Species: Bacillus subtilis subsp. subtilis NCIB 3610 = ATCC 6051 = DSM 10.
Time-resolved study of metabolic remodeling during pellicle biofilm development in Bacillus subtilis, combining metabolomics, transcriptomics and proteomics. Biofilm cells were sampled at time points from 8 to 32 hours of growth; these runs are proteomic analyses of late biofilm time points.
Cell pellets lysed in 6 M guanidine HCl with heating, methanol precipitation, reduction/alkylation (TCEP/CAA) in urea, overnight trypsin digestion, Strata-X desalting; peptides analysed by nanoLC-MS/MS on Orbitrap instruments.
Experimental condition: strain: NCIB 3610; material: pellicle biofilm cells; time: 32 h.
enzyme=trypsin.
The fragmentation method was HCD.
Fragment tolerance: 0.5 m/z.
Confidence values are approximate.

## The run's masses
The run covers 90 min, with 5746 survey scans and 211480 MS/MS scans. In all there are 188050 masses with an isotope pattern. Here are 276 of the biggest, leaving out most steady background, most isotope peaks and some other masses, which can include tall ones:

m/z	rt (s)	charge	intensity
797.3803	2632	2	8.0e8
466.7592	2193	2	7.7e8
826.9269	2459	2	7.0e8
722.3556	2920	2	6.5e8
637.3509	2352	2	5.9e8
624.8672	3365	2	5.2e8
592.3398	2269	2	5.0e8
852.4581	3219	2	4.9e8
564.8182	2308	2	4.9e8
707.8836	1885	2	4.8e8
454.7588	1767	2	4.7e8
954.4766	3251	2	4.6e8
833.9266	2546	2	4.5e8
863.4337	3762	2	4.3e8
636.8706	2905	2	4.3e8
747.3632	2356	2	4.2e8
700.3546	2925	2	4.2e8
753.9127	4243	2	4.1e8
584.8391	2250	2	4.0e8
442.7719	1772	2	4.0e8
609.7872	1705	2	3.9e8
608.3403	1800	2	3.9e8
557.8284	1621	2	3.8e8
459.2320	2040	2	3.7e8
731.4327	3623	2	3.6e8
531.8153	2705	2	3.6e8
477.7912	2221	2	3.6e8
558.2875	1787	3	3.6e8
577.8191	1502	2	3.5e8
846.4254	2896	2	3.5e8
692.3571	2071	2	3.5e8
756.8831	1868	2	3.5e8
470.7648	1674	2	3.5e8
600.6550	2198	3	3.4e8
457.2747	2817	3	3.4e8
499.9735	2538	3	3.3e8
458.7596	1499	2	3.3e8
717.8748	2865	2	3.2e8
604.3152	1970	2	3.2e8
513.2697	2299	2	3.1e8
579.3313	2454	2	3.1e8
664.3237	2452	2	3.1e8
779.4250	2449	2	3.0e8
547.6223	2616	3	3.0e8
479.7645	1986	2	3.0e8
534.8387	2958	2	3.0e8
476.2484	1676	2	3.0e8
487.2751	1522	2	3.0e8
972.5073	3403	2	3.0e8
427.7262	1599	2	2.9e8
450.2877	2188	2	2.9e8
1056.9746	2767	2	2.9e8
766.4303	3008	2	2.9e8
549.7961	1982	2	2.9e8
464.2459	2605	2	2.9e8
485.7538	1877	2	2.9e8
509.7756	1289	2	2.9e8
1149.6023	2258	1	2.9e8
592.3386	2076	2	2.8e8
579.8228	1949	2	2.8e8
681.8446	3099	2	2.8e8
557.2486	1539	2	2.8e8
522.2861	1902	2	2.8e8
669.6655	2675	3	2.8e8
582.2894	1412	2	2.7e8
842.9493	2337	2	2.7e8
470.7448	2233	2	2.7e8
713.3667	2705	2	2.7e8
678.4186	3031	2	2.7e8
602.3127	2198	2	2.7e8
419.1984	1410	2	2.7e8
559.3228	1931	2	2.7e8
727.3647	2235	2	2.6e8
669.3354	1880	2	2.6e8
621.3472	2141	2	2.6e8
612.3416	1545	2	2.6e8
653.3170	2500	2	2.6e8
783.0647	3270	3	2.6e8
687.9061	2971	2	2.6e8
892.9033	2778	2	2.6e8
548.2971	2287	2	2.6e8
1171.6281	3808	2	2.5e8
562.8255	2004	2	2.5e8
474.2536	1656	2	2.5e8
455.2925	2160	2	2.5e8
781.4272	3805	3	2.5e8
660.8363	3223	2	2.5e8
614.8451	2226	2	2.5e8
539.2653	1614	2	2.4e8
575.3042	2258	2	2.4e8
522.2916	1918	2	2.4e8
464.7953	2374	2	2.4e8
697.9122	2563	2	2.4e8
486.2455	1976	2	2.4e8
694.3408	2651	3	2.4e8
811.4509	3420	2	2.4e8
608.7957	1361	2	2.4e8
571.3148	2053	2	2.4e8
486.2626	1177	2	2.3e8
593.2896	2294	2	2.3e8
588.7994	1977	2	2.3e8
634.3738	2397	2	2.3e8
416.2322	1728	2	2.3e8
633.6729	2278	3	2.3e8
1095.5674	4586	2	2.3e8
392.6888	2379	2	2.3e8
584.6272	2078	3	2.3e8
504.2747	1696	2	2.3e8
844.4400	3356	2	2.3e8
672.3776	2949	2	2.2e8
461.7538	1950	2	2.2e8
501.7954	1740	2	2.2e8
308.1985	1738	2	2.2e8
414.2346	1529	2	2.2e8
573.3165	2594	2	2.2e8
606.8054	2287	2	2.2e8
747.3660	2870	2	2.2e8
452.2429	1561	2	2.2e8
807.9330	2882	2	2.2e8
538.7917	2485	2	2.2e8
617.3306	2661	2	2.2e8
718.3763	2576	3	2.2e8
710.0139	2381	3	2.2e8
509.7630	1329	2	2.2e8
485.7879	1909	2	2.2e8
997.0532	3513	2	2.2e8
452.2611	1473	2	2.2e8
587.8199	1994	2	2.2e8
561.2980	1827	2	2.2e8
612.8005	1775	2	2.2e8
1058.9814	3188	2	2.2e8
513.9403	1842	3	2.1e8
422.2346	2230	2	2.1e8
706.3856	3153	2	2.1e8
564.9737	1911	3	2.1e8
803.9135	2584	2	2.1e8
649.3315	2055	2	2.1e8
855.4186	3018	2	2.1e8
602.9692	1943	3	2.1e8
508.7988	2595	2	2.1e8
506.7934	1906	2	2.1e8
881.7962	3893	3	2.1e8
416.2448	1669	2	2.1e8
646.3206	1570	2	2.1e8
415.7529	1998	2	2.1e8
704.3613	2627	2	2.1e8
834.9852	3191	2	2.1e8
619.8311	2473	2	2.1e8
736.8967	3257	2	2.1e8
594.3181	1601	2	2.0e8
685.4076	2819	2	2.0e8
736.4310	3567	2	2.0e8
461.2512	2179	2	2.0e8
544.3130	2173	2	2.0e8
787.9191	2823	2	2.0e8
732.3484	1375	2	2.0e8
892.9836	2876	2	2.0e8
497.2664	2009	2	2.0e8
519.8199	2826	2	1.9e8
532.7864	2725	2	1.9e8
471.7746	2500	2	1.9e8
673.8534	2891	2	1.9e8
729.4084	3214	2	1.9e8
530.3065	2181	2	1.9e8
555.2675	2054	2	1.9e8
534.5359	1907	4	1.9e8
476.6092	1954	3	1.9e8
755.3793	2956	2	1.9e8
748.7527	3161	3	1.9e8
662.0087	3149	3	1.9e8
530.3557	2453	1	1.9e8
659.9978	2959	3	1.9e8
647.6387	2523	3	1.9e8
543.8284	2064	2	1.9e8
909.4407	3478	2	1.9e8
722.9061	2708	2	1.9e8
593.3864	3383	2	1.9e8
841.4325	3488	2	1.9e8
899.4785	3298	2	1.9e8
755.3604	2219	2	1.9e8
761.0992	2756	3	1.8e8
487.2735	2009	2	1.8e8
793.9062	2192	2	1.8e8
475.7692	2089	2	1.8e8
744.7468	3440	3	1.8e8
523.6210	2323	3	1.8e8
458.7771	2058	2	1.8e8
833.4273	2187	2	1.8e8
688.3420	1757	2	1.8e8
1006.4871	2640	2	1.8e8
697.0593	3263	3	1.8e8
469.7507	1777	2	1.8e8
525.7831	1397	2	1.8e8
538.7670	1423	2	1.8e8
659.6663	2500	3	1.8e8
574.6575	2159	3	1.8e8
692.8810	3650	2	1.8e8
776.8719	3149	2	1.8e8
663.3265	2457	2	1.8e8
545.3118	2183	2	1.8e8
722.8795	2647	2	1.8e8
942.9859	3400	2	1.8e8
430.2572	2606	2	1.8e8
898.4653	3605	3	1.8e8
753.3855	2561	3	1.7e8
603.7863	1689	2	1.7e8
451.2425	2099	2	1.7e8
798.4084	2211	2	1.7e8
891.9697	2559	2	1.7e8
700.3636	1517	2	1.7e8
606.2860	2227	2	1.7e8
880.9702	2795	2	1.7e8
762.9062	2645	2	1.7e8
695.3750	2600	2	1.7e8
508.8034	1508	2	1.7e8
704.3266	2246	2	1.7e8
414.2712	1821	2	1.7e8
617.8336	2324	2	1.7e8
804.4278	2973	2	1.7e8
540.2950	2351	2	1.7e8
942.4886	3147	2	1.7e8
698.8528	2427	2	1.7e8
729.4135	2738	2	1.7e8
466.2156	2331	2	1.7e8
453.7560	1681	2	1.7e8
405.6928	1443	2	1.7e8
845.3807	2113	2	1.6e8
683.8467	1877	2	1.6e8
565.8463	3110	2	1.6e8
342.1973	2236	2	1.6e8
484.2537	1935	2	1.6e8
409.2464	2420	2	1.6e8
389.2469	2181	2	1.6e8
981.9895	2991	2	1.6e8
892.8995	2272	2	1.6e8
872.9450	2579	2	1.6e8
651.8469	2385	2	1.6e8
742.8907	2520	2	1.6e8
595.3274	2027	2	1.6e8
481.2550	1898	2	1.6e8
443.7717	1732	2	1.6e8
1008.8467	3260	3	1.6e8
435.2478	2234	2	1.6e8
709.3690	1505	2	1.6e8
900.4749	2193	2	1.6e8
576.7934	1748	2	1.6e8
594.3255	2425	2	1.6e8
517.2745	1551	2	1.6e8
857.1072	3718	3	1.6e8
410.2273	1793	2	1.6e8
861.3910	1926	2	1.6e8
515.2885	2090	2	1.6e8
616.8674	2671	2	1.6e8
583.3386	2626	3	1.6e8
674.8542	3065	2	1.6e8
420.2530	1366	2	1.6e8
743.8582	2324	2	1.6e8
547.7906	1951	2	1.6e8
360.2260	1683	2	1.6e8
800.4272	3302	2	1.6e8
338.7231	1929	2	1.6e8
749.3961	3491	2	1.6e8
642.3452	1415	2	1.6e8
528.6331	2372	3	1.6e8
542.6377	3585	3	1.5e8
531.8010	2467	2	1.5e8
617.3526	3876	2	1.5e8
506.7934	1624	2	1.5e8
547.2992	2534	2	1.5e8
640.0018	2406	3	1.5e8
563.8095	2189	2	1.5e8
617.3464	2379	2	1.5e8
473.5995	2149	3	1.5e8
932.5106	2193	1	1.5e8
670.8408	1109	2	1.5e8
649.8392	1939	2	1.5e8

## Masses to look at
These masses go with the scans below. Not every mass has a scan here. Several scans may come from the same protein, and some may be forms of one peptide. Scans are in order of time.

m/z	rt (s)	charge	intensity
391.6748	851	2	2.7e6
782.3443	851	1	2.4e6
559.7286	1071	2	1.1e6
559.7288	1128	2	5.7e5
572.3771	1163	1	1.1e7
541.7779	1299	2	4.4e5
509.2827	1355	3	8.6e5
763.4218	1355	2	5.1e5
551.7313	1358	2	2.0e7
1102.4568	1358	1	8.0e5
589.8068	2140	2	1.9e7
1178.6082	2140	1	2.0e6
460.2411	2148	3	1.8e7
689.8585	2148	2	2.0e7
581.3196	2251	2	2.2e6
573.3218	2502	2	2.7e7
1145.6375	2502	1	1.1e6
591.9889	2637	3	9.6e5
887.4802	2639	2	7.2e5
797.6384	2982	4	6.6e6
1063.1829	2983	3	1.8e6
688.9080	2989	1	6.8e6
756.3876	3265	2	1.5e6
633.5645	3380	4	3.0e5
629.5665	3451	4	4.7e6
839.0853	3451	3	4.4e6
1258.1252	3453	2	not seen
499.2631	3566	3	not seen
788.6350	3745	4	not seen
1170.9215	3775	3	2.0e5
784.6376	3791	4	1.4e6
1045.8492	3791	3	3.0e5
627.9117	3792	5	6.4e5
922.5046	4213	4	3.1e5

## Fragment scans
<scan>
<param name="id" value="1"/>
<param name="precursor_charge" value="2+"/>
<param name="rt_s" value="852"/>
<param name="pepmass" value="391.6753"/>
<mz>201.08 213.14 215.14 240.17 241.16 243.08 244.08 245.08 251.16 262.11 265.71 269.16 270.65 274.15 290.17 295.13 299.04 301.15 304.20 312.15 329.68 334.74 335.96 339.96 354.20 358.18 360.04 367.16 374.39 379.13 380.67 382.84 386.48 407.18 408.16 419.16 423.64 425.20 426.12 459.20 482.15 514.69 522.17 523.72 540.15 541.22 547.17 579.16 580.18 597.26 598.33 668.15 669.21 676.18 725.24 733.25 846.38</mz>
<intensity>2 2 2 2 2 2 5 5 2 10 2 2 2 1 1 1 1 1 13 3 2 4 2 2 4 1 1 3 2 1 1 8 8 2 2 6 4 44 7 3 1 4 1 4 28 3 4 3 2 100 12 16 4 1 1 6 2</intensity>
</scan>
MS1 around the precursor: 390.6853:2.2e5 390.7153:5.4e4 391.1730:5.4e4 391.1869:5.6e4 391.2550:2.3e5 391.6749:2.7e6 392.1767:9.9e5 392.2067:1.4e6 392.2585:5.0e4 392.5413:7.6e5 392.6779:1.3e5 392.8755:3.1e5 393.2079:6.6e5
Assignment: GGAGDYSR
ID confidence: 0.99
Peak identities: y5 at 597.26, y3 at 425.20, y4 at 540.15, y6 at 668.15, y5 isotope at 598.33, y2 at 262.11, y3 isotope at 426.12, y2-NH3 at 245.08, y2-H2O at 244.08, y6++ at 334.74, y6 isotope at 669.21, y4 isotope at 541.22, y5-H2O at 579.16, y3-NH3 at 408.16, a4 at 215.14, b4 at 243.08

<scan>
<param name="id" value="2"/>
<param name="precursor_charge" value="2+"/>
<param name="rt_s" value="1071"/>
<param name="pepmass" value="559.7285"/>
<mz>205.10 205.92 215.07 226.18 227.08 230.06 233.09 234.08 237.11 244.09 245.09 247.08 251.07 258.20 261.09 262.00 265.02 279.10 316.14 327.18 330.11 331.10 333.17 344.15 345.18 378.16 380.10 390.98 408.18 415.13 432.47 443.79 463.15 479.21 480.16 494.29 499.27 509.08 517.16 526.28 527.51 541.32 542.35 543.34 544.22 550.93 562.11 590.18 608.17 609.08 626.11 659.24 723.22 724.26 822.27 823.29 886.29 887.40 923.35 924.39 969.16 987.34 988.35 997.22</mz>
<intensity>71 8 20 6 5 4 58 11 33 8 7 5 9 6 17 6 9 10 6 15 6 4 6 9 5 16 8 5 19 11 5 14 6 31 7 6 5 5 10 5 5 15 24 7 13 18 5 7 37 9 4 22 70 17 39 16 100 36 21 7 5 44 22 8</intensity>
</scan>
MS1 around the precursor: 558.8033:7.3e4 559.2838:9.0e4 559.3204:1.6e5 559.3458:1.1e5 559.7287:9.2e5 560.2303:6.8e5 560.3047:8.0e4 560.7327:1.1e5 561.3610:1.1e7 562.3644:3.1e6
Assignment: MTYDEAM(+15.99)NK
ID confidence: 0.99
Peak identities: y7 at 886.29, a2 at 205.10, y6 at 723.22, b2 at 233.09, y8 at 987.34, y5 at 608.17, y7 isotope at 887.40, y4 at 479.21, y8 isotope at 988.35, b2-H2O at 215.07, y3 at 408.18, prec-H2O++ at 550.93, y6 isotope at 724.26, y2 at 261.09, b3-H2O at 378.16, y7++ at 443.79, y5 isotope at 609.08, y2-NH3 at 244.09, y4 isotope at 480.16, y5-H2O at 590.18, y8++ at 494.29

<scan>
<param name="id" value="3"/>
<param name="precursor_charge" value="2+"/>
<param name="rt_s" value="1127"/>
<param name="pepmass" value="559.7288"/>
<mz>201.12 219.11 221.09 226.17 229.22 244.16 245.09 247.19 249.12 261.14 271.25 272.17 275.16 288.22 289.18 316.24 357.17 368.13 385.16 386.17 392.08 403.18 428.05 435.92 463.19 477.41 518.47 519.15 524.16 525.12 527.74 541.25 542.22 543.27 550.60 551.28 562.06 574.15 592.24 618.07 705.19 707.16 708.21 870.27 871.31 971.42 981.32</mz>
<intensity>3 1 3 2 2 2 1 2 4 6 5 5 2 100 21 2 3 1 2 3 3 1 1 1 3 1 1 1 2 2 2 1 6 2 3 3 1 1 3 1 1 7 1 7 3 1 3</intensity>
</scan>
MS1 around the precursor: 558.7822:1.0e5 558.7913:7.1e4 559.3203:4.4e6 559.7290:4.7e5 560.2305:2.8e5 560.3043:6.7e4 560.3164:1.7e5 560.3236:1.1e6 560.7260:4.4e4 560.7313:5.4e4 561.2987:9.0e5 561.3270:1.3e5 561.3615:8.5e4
Assignment: M(+15.99)TYDEAMNK
ID confidence: 0.99
Peak identities: y6 at 707.16, y7 at 870.27, y2 at 261.14, b2 at 249.12, prec-H2O++ at 550.60, y5 at 592.24, y3 at 392.08, y4 at 463.19, a2 at 221.09, y7 isotope at 871.31, y6 isotope at 708.21

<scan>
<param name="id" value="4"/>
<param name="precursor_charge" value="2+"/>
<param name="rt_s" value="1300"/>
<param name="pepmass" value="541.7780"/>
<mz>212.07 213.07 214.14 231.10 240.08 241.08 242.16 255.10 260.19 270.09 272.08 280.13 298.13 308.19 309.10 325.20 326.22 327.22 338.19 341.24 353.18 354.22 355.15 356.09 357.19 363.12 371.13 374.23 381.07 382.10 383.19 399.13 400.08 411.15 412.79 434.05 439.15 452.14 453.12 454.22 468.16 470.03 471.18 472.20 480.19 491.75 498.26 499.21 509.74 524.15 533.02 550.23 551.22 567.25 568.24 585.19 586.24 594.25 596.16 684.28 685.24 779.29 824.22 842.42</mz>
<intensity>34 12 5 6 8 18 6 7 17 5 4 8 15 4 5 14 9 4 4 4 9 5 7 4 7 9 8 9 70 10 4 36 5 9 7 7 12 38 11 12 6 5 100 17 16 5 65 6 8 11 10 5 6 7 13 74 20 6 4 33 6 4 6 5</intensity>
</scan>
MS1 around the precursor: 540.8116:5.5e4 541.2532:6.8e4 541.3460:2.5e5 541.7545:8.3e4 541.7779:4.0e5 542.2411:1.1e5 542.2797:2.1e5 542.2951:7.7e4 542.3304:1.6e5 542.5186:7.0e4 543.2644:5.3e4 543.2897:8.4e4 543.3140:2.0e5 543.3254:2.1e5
Assignment: EEGT(-18.01)VNPNLK
ID confidence: 0.30
Also possible: EE(-18.01)GTVNPNLK (0.30); E(-18.01)EGTVNPNLK (0.30)
The doubt is over which residue is modified.
Peak identities, assuming the first: y4 at 471.18, y5 at 585.19, b4-H2O at 381.07, b5 at 498.26, b4 at 399.13, y6 at 684.28, y5 isotope at 586.24, b2-H2O at 241.08, y2 at 260.19, y4 isotope at 472.20, b5-H2O at 480.19, b3-H2O at 298.13, y5-NH3 at 568.24, y4-NH3 at 454.22, prec-H2O++ at 533.02, b4-H2O isotope at 382.10, y3 at 374.23, a4 at 371.13, y3-NH3 at 357.19, b6-H2O at 594.25, b5 isotope at 499.21, y6 isotope at 685.24, a2 at 231.10, b4 isotope at 400.08

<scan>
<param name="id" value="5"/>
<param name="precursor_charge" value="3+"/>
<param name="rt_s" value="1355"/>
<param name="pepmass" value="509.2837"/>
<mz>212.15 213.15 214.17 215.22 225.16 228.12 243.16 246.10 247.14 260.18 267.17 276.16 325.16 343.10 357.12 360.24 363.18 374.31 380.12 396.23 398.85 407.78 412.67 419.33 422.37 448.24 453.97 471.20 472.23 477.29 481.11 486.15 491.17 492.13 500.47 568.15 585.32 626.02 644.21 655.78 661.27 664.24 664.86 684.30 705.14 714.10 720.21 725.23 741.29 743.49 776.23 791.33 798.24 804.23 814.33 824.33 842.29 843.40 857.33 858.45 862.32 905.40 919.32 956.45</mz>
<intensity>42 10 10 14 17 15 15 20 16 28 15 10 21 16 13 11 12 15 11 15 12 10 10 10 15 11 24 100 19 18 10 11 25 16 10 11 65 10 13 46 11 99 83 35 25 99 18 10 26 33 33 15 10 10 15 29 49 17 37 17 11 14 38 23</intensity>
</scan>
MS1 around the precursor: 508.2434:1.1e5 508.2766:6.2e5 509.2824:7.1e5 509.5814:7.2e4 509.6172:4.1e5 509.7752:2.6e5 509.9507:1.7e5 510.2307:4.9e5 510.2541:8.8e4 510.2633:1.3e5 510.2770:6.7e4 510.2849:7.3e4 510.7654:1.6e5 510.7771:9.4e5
Assignment: VVAREEGTVNPNLK
ID confidence: 0.99
Peak identities: y4 at 471.20, y12++ at 664.24, y13++ at 714.10, y5 at 585.32, y8 or b8 at 842.29, y6 or b6 at 684.30, b8-H2O or y8-H2O at 824.33, y2 at 260.18, b7 at 741.29, y4 isotope at 472.23, y3-NH3 at 357.12, y9++ at 486.15, b8-H2O++ or y8-H2O++ at 412.67

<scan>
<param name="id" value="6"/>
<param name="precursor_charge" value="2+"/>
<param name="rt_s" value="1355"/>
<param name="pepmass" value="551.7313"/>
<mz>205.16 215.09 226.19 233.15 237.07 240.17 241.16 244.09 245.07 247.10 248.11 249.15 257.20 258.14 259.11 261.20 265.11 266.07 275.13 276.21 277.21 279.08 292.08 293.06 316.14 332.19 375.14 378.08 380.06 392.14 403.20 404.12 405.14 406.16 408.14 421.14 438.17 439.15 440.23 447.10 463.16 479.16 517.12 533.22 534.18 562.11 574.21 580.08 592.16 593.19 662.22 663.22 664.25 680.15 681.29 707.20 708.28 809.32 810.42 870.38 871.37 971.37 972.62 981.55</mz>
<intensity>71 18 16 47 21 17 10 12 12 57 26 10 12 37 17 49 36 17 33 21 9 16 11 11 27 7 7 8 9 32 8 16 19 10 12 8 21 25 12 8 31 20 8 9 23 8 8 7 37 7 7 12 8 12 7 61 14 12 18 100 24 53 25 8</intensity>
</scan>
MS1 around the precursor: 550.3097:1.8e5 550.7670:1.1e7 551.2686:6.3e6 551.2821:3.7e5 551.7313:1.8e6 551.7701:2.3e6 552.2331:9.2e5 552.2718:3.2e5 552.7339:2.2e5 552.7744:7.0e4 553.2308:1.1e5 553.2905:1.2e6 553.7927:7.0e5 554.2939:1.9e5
Compared with scan 2, the neutral mass is about 15.99 Da lighter. The peaks in common include that scan's b2 and y2. Shifted by that mass: that scan's y3 to 392.14, y4 to 463.16, y5 to 592.16, y6 to 707.20, y7 to 870.38.
Assignment: MTYDEAMNK
ID confidence: 0.99
Peak identities: y7 at 870.38, a2 at 205.16, y6 at 707.20, y8 at 971.37, y2 at 261.20, b2 at 233.15, y5 at 592.16, y3 at 392.14, y4 at 463.16, y7 isotope at 871.37, b2-H2O at 215.09, y6 isotope at 708.28, y2-NH3 at 244.09, y5-H2O at 574.21, b3-H2O at 378.08, y3-NH3 at 375.14, y5 isotope at 593.19

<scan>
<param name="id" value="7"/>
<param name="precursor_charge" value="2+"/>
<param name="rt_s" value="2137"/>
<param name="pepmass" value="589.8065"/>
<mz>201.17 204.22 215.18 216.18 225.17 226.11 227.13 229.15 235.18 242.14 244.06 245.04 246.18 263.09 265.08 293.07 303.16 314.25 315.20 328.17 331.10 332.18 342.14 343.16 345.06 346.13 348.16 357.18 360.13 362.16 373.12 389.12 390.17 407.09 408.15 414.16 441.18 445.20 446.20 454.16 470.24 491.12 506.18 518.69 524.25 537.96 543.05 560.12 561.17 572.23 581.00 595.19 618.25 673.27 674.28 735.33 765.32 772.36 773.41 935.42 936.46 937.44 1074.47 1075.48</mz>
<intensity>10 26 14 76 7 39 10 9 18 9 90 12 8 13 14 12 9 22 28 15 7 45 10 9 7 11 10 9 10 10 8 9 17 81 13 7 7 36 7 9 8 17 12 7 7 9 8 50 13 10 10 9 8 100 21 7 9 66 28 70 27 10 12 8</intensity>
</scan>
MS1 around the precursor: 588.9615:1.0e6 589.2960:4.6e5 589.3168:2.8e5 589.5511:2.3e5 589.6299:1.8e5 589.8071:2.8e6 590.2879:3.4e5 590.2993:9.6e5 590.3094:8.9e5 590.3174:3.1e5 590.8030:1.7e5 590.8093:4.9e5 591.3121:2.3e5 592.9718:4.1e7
Assignment: NEYVLDIQGK
ID confidence: 0.99
Peak identities: y6 at 673.27, b2 at 244.06, b3 at 407.09, a2 at 216.18, y8 at 935.42, y7 at 772.36, y5 at 560.12, y3 at 332.18, b2-H2O at 226.11, y4 at 445.20, y7 isotope at 773.41, y8 isotope at 936.46, y6 isotope at 674.28, y5 isotope at 561.17, b3 isotope at 408.15, b4 at 506.18, prec-H2O++ at 581.00, b3-H2O at 389.12, y4 isotope at 446.20

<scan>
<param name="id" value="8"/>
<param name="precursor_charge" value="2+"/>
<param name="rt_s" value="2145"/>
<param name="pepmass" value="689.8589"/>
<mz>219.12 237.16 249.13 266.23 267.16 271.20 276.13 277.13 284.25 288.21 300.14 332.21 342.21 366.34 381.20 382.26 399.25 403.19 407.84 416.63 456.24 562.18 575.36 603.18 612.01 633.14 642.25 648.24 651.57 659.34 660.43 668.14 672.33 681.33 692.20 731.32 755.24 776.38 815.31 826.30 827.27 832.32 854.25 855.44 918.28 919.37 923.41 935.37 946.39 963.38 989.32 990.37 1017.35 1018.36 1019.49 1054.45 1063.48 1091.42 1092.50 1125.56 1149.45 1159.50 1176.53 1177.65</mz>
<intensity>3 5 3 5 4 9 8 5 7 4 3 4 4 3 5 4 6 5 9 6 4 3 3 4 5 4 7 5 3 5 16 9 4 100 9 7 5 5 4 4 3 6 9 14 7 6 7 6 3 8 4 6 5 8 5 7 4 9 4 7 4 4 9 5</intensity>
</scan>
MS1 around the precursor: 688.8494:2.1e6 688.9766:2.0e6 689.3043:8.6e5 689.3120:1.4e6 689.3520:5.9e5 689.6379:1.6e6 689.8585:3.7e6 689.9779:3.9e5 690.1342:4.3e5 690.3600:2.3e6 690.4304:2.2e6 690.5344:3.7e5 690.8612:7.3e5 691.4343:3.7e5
Assignment: RPAMFQTMQLR
ID confidence: 0.99
Peak identities: a10 at 1176.53, b9 at 1091.42, y2-NH3 at 271.20, b7-H2O++ at 407.84, b8 at 963.38, y9 at 1125.56, y8 at 1054.45, y7 at 923.41, b6 at 731.32, b7 at 832.32, a8 at 935.37, y3-NH3 at 399.25, y6 at 776.38, b2-NH3 at 237.16, y5 at 648.24, y2 at 288.21, b5 at 603.18, a9 at 1063.48, b4 at 456.24, b9 isotope at 1092.50, b7-NH3 at 815.31, b8-NH3 at 946.39

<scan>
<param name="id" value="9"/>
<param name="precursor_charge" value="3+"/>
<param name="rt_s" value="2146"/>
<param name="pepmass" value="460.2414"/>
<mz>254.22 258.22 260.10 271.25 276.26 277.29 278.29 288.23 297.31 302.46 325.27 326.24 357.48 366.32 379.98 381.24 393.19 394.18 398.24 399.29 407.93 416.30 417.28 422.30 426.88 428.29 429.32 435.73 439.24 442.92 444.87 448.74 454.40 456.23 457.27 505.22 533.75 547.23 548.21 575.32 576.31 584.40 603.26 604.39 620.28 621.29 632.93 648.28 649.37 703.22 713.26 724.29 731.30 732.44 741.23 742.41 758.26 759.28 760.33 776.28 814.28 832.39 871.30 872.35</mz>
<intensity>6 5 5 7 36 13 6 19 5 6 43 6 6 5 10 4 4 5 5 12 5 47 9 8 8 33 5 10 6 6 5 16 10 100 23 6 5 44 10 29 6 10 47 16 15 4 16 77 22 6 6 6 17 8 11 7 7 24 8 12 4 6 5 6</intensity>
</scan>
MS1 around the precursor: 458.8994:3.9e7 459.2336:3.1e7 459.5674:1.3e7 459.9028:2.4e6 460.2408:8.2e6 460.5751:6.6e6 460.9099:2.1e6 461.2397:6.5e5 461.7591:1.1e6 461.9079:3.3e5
The same neutral mass as scan 8, at another charge and at about the same time. Shared peaks include that scan's b4, b5, b6, b7, y2, y5 and y6.
Assignment: RPAMFQTMQLR
ID confidence: 0.99
Peak identities: b4 at 456.23, y5 at 648.28, y3 at 416.30, b5 at 603.26, y4 at 547.23, b4 isotope at 457.27, y5 isotope at 649.37, y2 at 288.23, b6 at 731.30, b5 isotope at 604.39, y6 at 776.28, y4 isotope at 548.21, prec-H2O+++ at 454.40, y3 isotope at 417.28, b6 isotope at 732.44, b2 at 254.22, b7 at 832.39, b6++ at 366.32, y3-H2O at 398.24

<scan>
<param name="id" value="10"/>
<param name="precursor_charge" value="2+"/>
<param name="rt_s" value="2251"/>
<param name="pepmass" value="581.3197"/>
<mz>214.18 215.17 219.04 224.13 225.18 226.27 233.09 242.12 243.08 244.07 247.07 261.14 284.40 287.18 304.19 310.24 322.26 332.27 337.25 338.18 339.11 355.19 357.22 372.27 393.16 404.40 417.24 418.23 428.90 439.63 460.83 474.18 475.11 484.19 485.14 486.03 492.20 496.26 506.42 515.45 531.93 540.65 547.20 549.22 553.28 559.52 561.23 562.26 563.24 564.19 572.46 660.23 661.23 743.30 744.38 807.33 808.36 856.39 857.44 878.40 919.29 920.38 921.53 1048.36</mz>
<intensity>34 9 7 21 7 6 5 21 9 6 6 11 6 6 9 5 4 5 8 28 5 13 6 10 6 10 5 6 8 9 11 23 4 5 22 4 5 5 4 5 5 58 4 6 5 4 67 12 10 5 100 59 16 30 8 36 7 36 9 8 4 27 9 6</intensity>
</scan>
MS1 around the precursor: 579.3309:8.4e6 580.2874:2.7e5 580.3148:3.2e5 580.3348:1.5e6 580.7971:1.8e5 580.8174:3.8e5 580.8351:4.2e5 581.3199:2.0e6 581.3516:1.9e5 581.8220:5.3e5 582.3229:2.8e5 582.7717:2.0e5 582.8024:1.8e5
Assignment: QLLM(+15.99)VSGIER
ID confidence: 0.99
Peak identities: prec-H2O++ at 572.46, y5 at 561.23, y6 at 660.23, y7 at 807.33, a2 at 214.18, b3-NH3 at 338.18, y8 at 920.38, y4 at 474.18, b4-NH3 at 485.14, b2-H2O at 224.13, b2 at 242.12, y6 isotope at 661.23, b3 at 355.19, y5 isotope at 562.26, y8++ at 460.83, y7++ at 404.40, y8 isotope at 921.53, y2 at 304.19, b3-H2O at 337.25, y7 isotope at 808.36, y3 at 417.24, b4-H2O at 484.19, b4-NH3 isotope at 486.03, y4 isotope at 475.11

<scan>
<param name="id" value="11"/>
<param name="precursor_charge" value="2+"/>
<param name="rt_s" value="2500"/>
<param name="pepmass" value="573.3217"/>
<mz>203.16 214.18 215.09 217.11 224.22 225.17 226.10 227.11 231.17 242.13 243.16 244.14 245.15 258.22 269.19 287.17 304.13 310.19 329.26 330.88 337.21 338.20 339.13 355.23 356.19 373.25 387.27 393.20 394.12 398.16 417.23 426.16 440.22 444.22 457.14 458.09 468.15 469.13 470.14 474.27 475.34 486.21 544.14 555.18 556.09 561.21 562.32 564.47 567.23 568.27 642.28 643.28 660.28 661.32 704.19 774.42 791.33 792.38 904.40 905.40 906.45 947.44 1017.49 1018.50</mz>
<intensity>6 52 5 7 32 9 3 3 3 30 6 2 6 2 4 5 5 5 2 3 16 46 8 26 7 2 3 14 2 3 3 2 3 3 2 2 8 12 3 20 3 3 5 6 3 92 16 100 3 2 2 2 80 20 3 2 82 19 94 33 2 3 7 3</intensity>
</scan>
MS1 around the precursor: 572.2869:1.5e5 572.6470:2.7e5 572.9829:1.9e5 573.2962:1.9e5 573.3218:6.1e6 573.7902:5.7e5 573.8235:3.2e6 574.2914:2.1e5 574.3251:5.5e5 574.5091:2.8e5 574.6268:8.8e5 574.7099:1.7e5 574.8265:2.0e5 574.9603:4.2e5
Relative to scan 10, this peptide measures about 16.00 Da lighter. The peaks in common include that scan's b2, b3, y2, y3, y4, y5 and y6. Shifted by that mass: scan 10's y7 to 791.33, y8 to 904.40.
Assignment: QLLMVSGIER
ID confidence: 0.99
Peak identities: prec-H2O++ at 564.47, y8 at 904.40, y5 at 561.21, y7 at 791.33, y6 at 660.28, a2 at 214.18, b3-NH3 at 338.20, y8 isotope at 905.40, b2 at 242.13, b3 at 355.23, y6 isotope at 661.32, y4 at 474.27, y7 isotope at 792.38, y5 isotope at 562.32, b3-H2O at 337.21, b4-NH3 at 469.13, b4-H2O at 468.15, b3 isotope at 356.19, y9 at 1017.49, y2 at 304.13, y9 isotope at 1018.50, b5-H2O at 567.23, y3 at 417.23, b4 at 486.21, b4-NH3 isotope at 470.14, y4 isotope at 475.34, y6-NH3 at 643.28, y6-H2O at 642.28, y4-NH3 at 457.14

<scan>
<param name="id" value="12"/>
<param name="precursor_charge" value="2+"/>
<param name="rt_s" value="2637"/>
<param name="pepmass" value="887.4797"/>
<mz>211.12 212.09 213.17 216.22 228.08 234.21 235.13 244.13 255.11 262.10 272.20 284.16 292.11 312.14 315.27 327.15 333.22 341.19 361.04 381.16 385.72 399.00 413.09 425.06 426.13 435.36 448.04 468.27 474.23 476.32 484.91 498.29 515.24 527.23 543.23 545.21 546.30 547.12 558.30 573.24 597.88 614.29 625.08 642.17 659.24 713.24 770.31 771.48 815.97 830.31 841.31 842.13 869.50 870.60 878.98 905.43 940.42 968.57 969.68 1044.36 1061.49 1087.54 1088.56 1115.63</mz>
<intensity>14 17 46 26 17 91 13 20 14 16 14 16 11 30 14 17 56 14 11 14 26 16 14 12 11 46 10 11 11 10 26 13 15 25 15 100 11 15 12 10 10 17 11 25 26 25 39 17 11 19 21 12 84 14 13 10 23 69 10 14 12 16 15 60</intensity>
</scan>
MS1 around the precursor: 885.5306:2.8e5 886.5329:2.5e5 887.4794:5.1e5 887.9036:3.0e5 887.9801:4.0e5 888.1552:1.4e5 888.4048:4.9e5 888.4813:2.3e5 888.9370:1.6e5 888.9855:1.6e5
Assignment: DRTGIVQVVFNPDVSK
ID confidence: 0.99
Peak identities: y5 at 545.21, y2 at 234.21, b8 at 869.50, b9 at 968.57, b10 at 1115.63, y3 at 333.22, b8++ at 435.36, b7 at 770.31, y6 at 659.24, b6 or y6-NH3 at 642.17, a2 at 244.13, b7 isotope at 771.48, a6 at 614.29, a5 at 515.24, b5 at 543.23, b2-NH3 at 255.11, b2 at 272.20, b8 isotope at 870.60, y3-H2O at 315.27, b4-NH3 at 413.09, y5 isotope at 546.30, b9 isotope at 969.68, y8 at 905.43

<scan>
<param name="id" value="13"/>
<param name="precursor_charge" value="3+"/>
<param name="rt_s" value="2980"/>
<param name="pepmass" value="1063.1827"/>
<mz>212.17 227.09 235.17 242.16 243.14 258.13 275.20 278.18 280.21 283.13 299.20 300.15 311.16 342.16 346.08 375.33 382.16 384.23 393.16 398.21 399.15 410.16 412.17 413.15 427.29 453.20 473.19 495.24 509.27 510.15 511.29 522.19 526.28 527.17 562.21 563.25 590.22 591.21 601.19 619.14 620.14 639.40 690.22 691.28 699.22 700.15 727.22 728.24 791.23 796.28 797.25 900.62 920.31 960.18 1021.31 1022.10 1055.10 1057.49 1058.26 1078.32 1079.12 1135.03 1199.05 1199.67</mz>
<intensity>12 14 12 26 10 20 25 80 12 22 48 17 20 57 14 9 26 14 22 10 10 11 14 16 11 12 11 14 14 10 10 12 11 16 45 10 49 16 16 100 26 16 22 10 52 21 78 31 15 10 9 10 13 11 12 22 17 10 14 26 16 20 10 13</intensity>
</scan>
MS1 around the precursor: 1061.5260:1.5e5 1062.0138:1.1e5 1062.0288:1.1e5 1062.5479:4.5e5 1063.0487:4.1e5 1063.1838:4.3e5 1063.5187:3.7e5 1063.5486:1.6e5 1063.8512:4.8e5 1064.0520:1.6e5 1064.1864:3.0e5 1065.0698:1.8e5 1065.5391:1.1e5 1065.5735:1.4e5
Assignment: FYAAHHPFTMPVREDLELIETAPEDMK
ID confidence: 0.99
Peak identities: y5 at 619.14, y2 at 278.18, b6 at 727.22, b5 at 590.22, b14+++ or a5 at 562.21, b6 isotope at 728.24, b3 at 382.16, b18++ at 1078.32, y5 isotope at 620.14, y3 at 393.16, a2 at 283.13, y6 at 690.22, b2 at 311.16, y5-H2O at 601.19, b5 isotope at 591.21, y7 at 791.23, y8 at 920.31, y4 at 522.19, b4 at 453.20, b17++ at 1021.31, b15++ at 900.62, y6 isotope at 691.28, prec-H2O+++ at 1057.49, b20++ at 1199.05

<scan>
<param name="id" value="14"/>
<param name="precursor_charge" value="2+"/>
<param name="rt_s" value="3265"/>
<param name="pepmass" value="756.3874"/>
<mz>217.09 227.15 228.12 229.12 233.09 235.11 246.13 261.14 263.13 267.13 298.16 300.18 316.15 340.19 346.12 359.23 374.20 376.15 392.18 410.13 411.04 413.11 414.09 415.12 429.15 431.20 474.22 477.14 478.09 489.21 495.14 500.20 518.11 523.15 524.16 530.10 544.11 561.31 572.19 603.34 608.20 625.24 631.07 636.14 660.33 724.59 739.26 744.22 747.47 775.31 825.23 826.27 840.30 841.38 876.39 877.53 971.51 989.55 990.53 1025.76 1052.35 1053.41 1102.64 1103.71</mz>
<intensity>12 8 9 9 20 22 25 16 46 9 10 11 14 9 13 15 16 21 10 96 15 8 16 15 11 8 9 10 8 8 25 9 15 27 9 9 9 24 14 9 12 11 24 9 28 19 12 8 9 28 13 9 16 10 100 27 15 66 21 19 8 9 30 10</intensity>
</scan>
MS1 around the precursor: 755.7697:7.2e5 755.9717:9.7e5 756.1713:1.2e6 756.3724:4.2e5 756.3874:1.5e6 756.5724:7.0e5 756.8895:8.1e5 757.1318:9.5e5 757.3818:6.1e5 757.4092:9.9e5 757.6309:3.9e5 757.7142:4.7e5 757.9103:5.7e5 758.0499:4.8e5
Assignment: FDM(+15.99)LLTDVSDIVK
ID confidence: 0.99
Peak identities: y8 at 876.39, b3 at 410.13, y9 at 989.55, b2 at 263.13, y10 at 1102.64, y6 at 660.33, y7 at 775.31, b4 at 523.15, y8 isotope at 877.53, a4 or y9++ at 495.14, y2 at 246.13, y5 at 561.31, a2 at 235.11, y9 isotope at 990.53, y3 at 359.23, y9-H2O at 971.51, b3 isotope at 411.04, a5 at 608.20, b3-H2O at 392.18, y10 isotope at 1103.71, y2-H2O at 228.12, y4 at 474.22, b5 at 636.14, prec-H2O++ at 747.47, b4 isotope at 524.16

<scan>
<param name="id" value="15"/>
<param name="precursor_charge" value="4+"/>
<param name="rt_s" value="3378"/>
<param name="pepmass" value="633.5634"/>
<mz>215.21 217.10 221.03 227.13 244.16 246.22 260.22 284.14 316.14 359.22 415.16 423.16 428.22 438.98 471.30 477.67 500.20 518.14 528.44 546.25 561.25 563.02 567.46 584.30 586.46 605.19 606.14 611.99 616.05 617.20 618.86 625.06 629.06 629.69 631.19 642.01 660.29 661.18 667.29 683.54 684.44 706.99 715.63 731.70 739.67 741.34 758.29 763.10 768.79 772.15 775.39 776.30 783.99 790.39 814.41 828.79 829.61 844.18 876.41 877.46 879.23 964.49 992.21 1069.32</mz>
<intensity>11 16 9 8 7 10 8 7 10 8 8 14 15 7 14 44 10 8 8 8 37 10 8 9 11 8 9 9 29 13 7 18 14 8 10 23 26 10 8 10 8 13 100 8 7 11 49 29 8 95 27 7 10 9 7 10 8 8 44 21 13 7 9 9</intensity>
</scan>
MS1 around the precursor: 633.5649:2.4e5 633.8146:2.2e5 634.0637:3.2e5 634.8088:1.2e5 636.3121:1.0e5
Compared with scan 14, the neutral mass is about 1019.46 Da heavier. Recurring here: scan 14's y2, y3, y5, y6, y7 and y8.
Assignment: YGSDKPDTRFDM(+15.99)LLTDVSDIVK
ID confidence: 0.99
Peak identities: b12++ at 715.63, b13++ at 772.15, y8 at 876.41, y5 at 561.25, y7 at 775.39, y6 at 660.29, b11++ at 642.01, y8 isotope at 877.46, b4 at 423.16, y2 at 246.22, b14++ at 828.79, y6 isotope at 661.18, b6-NH3 at 631.19, b2 at 221.03, y3 at 359.22, y8++ at 438.98, y7 isotope at 776.30

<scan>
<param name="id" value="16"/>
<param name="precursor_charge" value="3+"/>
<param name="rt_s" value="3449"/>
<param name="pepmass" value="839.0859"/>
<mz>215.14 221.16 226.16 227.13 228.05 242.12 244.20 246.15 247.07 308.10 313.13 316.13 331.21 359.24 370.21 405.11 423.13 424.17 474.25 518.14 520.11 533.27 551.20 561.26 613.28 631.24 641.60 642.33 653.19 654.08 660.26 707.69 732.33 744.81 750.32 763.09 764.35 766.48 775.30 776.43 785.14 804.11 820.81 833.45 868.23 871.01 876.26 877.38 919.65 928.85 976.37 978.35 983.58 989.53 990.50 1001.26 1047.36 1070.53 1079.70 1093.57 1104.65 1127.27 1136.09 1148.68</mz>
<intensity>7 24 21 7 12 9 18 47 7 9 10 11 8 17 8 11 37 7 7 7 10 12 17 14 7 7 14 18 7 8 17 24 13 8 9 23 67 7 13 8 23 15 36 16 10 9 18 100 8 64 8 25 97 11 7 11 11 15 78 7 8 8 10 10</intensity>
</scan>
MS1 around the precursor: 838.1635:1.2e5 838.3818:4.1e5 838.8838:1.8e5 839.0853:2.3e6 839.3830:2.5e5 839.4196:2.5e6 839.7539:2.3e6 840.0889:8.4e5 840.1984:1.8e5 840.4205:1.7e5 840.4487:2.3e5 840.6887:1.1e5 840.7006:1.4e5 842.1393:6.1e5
Relative to scan 15, this peptide measures about 15.99 Da lighter. Shared peaks include scan 15's b2, b4, b11++, y2, y3, y5, y6 and y7. Moved by the same mass, divided by the ion's charge: scan 15's b12++ to 707.69, b13++ to 764.35, b14++ to 820.81.
Assignment: YGSDKPDTRFDMLLTDVSDIVK
ID confidence: 0.99
Peak identities: y15++ at 877.38, b13++ at 764.35, b16++ at 928.85, y2 at 246.15, b4 at 423.13, b14++ at 820.81, b17++ at 978.35, b12++ at 707.69, b2 at 221.16, y6 at 660.26, b5 at 551.20, y3 at 359.24, b11++ at 641.60, y5 at 561.26, y7 at 775.30, y2-H2O at 228.05, b5-H2O at 533.27, y18++ at 1047.36, y9 at 989.53, b4-H2O at 405.11, b15++ at 871.01, b3 at 308.10, y19++ at 1104.65, y7 isotope at 776.43, b6-NH3 at 631.24, y4 at 474.25, y9 isotope at 990.50, b4 isotope at 424.17

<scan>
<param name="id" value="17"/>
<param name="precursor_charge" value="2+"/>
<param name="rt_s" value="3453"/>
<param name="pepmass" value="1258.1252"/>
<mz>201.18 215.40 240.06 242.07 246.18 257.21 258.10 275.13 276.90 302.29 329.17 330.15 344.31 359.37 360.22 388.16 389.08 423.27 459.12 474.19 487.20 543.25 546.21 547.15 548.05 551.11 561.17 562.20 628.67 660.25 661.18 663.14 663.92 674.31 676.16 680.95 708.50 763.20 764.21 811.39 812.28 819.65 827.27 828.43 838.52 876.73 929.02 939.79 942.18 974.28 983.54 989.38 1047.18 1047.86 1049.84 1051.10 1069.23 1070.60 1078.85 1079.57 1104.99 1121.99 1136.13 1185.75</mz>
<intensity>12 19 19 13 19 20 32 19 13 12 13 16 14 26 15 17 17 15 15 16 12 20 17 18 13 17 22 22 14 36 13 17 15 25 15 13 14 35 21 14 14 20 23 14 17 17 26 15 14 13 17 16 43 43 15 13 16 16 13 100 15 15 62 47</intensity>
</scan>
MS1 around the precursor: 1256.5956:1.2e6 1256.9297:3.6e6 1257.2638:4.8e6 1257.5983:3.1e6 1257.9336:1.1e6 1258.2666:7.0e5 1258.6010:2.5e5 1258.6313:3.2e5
Same neutral mass as scan 16, at another charge and at about the same time. Recurring here: that scan's b5, y2, y3, y4, y5, y6, y9 and y18++.
Assignment: YGSDKPDTRFDMLLTDVSDIVK
ID confidence: 0.99
Peak identities: y18++ at 1047.18, y6 at 660.25, b7 at 763.20, y3 at 359.37, y5 at 561.17, b7 isotope at 764.21, y5-H2O at 543.25, y2 at 246.18, b5 at 551.11, y9 at 989.38, y4 at 474.19, y6 isotope at 661.18

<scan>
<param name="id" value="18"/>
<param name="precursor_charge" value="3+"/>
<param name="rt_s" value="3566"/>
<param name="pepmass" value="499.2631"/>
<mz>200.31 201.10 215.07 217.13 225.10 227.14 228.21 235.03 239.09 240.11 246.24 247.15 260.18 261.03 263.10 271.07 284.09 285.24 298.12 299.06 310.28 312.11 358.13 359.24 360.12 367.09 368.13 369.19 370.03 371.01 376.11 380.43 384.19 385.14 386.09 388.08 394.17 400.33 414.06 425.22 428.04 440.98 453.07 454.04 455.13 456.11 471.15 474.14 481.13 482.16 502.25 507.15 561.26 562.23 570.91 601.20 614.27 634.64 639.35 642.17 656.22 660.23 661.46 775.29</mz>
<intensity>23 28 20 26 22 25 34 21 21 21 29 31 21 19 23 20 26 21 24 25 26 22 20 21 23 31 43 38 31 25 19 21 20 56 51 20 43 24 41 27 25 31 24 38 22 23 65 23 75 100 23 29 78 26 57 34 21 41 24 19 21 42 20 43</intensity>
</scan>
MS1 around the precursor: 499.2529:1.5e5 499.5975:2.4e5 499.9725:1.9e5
Relative to scan 14, the neutral mass is about 15.99 Da lighter. The peaks in common include that scan's b2, y2, y3, y4, y5, y6 and y7. Moved by the same mass: that scan's b3 to 394.17, b4 to 507.15.
Assignment: FDMLLTDVSDIVK
ID confidence: 0.99
Peak identities: y5 at 561.26, y7 at 775.29, b3 at 394.17, y6 at 660.23, y2-H2O at 228.21, y2 at 246.24, b4 at 507.15, y5 isotope at 562.23, y4 at 474.14, b2 at 263.10, a2 at 235.03, y3 at 359.24, y7++ at 388.08, b3-H2O at 376.11

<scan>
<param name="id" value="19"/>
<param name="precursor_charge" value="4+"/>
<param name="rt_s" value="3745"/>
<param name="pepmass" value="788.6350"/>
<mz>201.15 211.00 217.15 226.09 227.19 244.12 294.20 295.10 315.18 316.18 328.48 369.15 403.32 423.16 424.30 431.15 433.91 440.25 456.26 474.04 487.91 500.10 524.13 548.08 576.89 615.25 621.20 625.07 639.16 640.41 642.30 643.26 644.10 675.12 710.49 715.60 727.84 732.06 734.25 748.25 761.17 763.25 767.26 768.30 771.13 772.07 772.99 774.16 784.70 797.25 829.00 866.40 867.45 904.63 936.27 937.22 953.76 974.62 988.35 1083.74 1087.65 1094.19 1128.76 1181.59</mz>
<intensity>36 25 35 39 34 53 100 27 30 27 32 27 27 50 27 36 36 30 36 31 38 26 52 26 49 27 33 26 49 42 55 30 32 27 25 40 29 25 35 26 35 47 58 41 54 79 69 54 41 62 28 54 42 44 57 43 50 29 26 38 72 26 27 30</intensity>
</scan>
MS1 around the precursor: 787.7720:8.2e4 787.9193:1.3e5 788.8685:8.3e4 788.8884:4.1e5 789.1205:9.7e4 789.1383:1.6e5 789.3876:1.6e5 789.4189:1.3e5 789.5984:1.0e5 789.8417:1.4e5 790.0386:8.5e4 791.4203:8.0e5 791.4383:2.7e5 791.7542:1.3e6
Against scan 15, the neutral mass is about 620.29 Da heavier. Recurring here: scan 15's b13++. Shifted by that mass: scan 15's y2 to 866.40 (y7 here), y5 to 1181.59 (y10 here).
Assignment: YGSDKPDTRFDM(+15.99)LLTDVSDIVKDTEFK
ID confidence: 0.99
Peak identities: y2 at 294.20, b13++ at 772.07, y20+++ at 797.25, y6 at 767.26, b16++ at 936.27, y7 at 866.40, y4 at 524.13, y3 or b4 at 423.16, y5 at 639.16, b7 at 763.25, y10 at 1181.59, y9++ at 548.08

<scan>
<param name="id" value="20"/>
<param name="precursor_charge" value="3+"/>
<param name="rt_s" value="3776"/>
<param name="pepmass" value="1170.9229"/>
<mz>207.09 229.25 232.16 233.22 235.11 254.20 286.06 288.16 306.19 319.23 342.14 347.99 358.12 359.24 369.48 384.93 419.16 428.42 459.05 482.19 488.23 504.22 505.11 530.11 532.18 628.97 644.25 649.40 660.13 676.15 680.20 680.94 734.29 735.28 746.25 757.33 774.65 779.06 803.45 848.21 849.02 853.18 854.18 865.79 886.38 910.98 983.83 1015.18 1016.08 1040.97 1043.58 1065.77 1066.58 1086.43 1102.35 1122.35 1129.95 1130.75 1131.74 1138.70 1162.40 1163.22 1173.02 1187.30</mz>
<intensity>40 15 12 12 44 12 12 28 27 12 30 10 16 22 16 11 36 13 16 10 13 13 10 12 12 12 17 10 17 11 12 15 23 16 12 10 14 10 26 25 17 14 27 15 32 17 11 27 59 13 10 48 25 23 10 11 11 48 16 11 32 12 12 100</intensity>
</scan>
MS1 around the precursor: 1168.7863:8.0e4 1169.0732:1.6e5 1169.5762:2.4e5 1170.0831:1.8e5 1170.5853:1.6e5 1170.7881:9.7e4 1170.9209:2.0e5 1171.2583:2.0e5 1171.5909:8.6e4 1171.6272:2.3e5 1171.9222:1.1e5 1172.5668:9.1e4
Assignment: SFLDENGFLDIETPILTGSTPEGARDYLVPSR isolated at M+1
ID confidence: 0.85
Also possible: SFLDEN(+0.98)GFLDIETPILTGSTPEGARDYLVPSR (0.05)
Either deamidation, or the instrument picked a heavier isotope.
Peak identities, assuming the first: y20++ at 1065.77, b2 at 235.11, a2 at 207.09, y3-NH3 at 342.14, y19++ at 1015.18, y6 at 734.29, y3 at 359.24, b7-NH3 at 746.25, y21++ at 1129.95, b3 at 347.99

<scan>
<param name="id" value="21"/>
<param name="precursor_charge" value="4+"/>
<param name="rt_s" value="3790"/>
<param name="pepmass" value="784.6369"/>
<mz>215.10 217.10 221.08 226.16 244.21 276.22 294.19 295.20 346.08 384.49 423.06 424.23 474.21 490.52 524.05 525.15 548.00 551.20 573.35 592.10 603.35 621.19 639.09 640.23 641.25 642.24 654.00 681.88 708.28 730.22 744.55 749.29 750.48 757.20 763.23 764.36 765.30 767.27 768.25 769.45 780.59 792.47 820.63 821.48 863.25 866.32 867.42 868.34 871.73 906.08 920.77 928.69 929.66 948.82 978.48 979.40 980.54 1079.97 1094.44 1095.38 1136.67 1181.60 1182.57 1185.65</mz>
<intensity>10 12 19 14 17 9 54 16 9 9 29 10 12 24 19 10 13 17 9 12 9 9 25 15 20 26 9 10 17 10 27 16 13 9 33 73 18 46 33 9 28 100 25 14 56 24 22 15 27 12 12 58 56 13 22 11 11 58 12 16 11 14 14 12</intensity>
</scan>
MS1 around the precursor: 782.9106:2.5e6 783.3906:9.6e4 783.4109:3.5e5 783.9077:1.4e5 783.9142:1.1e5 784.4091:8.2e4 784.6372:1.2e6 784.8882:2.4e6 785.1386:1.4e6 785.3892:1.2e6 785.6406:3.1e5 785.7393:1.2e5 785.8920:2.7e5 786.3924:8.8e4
Compared with scan 19, the neutral mass is about 15.99 Da lighter. Recurring here: scan 19's b7, y2, y4, y5, y6, y7 and y10. Shifted by that mass, divided by the ion's charge: scan 19's b16++ to 928.69.
Assignment: YGSDKPDTRFDMLLTDVSDIVKDTEFK
ID confidence: 0.99
Peak identities: b16++ at 928.69, y2 at 294.19, y6 at 767.27, b7 at 763.23, y3 or b4 at 423.06, y5 at 639.09, b14++ at 820.63, y7 at 866.32, b2 at 221.08, y4 at 524.05, b5 at 551.20, y6-H2O or y13++ at 749.29, y10 at 1181.60, y9 at 1094.44, y19++ at 1136.67, y5-H2O at 621.19

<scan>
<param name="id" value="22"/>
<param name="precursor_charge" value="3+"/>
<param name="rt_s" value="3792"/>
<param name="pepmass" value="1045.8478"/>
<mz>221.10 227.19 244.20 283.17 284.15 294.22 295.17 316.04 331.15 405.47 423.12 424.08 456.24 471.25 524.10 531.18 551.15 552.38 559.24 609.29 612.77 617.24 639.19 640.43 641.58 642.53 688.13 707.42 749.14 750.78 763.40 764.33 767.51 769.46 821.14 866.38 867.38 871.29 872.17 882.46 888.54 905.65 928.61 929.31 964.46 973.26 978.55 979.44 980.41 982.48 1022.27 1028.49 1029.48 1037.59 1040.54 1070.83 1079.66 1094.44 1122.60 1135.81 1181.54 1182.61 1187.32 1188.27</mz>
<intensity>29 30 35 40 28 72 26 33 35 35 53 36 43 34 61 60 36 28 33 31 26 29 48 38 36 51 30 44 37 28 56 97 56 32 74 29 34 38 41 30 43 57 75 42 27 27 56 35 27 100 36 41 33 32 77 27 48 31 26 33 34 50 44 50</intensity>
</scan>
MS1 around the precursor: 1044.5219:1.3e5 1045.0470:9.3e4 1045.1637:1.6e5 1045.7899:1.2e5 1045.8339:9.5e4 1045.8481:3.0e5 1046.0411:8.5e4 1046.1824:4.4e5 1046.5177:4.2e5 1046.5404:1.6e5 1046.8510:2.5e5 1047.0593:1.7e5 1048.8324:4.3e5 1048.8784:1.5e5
The same neutral mass as scan 21, at another charge and at about the same time. Recurring here: that scan's b16++, y2, y4, y5, y6, y7, y9 and y10.
Assignment: YGSDKPDTRFDMLLTDVSDIVKDTEFK
ID confidence: 0.99
Peak identities: b13++ at 764.33, b16++ at 928.61, y2 at 294.22, y4 at 524.10, y6 at 767.51, b7 at 763.40, y3 or b4 at 423.12, y5 at 639.19, b12++ at 707.42, y20++ at 1187.32, y13++ at 749.14, b5 at 551.15, y10 at 1181.54, b20++ at 1135.81, y9 at 1094.44, y7 at 866.38, b2 at 221.10, y16-H2O+++ at 612.77

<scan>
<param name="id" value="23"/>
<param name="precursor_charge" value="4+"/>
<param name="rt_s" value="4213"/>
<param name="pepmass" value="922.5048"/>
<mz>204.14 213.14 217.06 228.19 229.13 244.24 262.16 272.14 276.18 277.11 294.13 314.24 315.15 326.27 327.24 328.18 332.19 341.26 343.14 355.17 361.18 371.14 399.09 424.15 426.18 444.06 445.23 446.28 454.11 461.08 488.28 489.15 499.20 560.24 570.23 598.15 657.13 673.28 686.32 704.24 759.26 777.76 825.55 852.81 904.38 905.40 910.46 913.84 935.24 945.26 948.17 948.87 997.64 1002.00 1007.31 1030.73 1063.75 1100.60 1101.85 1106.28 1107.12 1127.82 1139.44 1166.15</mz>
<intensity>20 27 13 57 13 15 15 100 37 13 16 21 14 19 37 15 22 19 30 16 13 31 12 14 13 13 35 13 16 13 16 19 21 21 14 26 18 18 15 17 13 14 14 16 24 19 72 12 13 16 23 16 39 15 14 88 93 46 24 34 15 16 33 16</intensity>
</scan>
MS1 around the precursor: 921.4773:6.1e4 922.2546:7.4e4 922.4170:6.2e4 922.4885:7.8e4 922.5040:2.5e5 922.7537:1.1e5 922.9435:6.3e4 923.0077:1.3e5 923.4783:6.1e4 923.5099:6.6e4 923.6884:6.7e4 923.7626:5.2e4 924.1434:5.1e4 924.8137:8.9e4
Assignment: TGIVQVVFNPDVSKEALAIAEGIRNEYVLDIQGK isolated at M+1
ID confidence: 0.85
Also possible: TGIVQVVFNPDVSKEALAIAEGIRN(+0.98)EYVLDIQGK (0.10)
Either deamidation, or the instrument picked a heavier isotope.
Peak identities, assuming the first: b3 at 272.14, y25+++ at 910.46, y4 at 445.23, y30+++ at 1106.28, b4 at 371.14, a4 at 343.14, y20++ at 1101.85, y3 at 332.19, b5 at 499.20, y5 at 560.24, y2 at 204.14, y6 at 673.28, y17++ at 945.26, y18++ at 1002.00, y4 isotope at 446.28, b18++ at 935.24

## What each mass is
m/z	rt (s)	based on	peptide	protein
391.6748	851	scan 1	GGAGDYSR	aspS
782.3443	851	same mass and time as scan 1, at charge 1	GGAGDYSR	aspS
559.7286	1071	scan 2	MTYDEAM(+15.99)NK	aspS
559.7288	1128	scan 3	M(+15.99)TYDEAMNK	aspS
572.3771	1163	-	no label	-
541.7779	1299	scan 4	EEGT(-18.01)VNPNLK (site uncertain)	aspS
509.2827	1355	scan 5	VVAREEGTVNPNLK	aspS
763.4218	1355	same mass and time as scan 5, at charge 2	VVAREEGTVNPNLK	aspS
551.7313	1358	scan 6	MTYDEAMNK	aspS
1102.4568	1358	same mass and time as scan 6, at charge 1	MTYDEAMNK	aspS
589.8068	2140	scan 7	NEYVLDIQGK	aspS
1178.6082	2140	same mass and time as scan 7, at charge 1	NEYVLDIQGK	aspS
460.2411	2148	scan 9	RPAMFQTMQLR	aspS
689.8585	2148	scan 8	RPAMFQTMQLR	aspS
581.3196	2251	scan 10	QLLM(+15.99)VSGIER	aspS
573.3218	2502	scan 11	QLLMVSGIER	aspS
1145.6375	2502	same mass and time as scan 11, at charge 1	QLLMVSGIER	aspS
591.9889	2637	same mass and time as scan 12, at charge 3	DRTGIVQVVFNPDVSK	aspS
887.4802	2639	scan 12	DRTGIVQVVFNPDVSK	aspS
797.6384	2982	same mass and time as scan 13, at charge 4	FYAAHHPFTMPVREDLELIETAPEDMK	aspS
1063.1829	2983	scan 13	FYAAHHPFTMPVREDLELIETAPEDMK	aspS
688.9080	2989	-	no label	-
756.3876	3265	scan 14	FDM(+15.99)LLTDVSDIVK	aspS
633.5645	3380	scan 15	YGSDKPDTRFDM(+15.99)LLTDVSDIVK	aspS
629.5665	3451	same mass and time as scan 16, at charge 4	YGSDKPDTRFDMLLTDVSDIVK	aspS
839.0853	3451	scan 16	YGSDKPDTRFDMLLTDVSDIVK	aspS
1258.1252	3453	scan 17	YGSDKPDTRFDMLLTDVSDIVK	aspS
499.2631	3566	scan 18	FDMLLTDVSDIVK	aspS
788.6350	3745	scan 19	YGSDKPDTRFDM(+15.99)LLTDVSDIVKDTEFK	aspS
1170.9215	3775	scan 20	SFLDENGFLDIETPILTGSTPEGARDYLVPSR isolated at M+1	aspS
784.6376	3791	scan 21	YGSDKPDTRFDMLLTDVSDIVKDTEFK	aspS
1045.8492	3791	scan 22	YGSDKPDTRFDMLLTDVSDIVKDTEFK	aspS
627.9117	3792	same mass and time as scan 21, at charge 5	YGSDKPDTRFDMLLTDVSDIVKDTEFK	aspS
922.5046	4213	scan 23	TGIVQVVFNPDVSKEALAIAEGIRNEYVLDIQGK isolated at M+1	aspS

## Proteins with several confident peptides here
- Scans 1, 2, 3, 4, 5, 6, 7, 8, 9, 10, 11, 12, 13, 14, 15, 16, 17, 18, 19, 20, 21, 22 and 23: 14 peptides of Aspartate--tRNA(Asp/Asn) ligase (aspS, O32038). These scans cover residues 42-91, 137-147, 156-187, 205-214, 277-312, 331-338 and 447-473 of its 592 residues.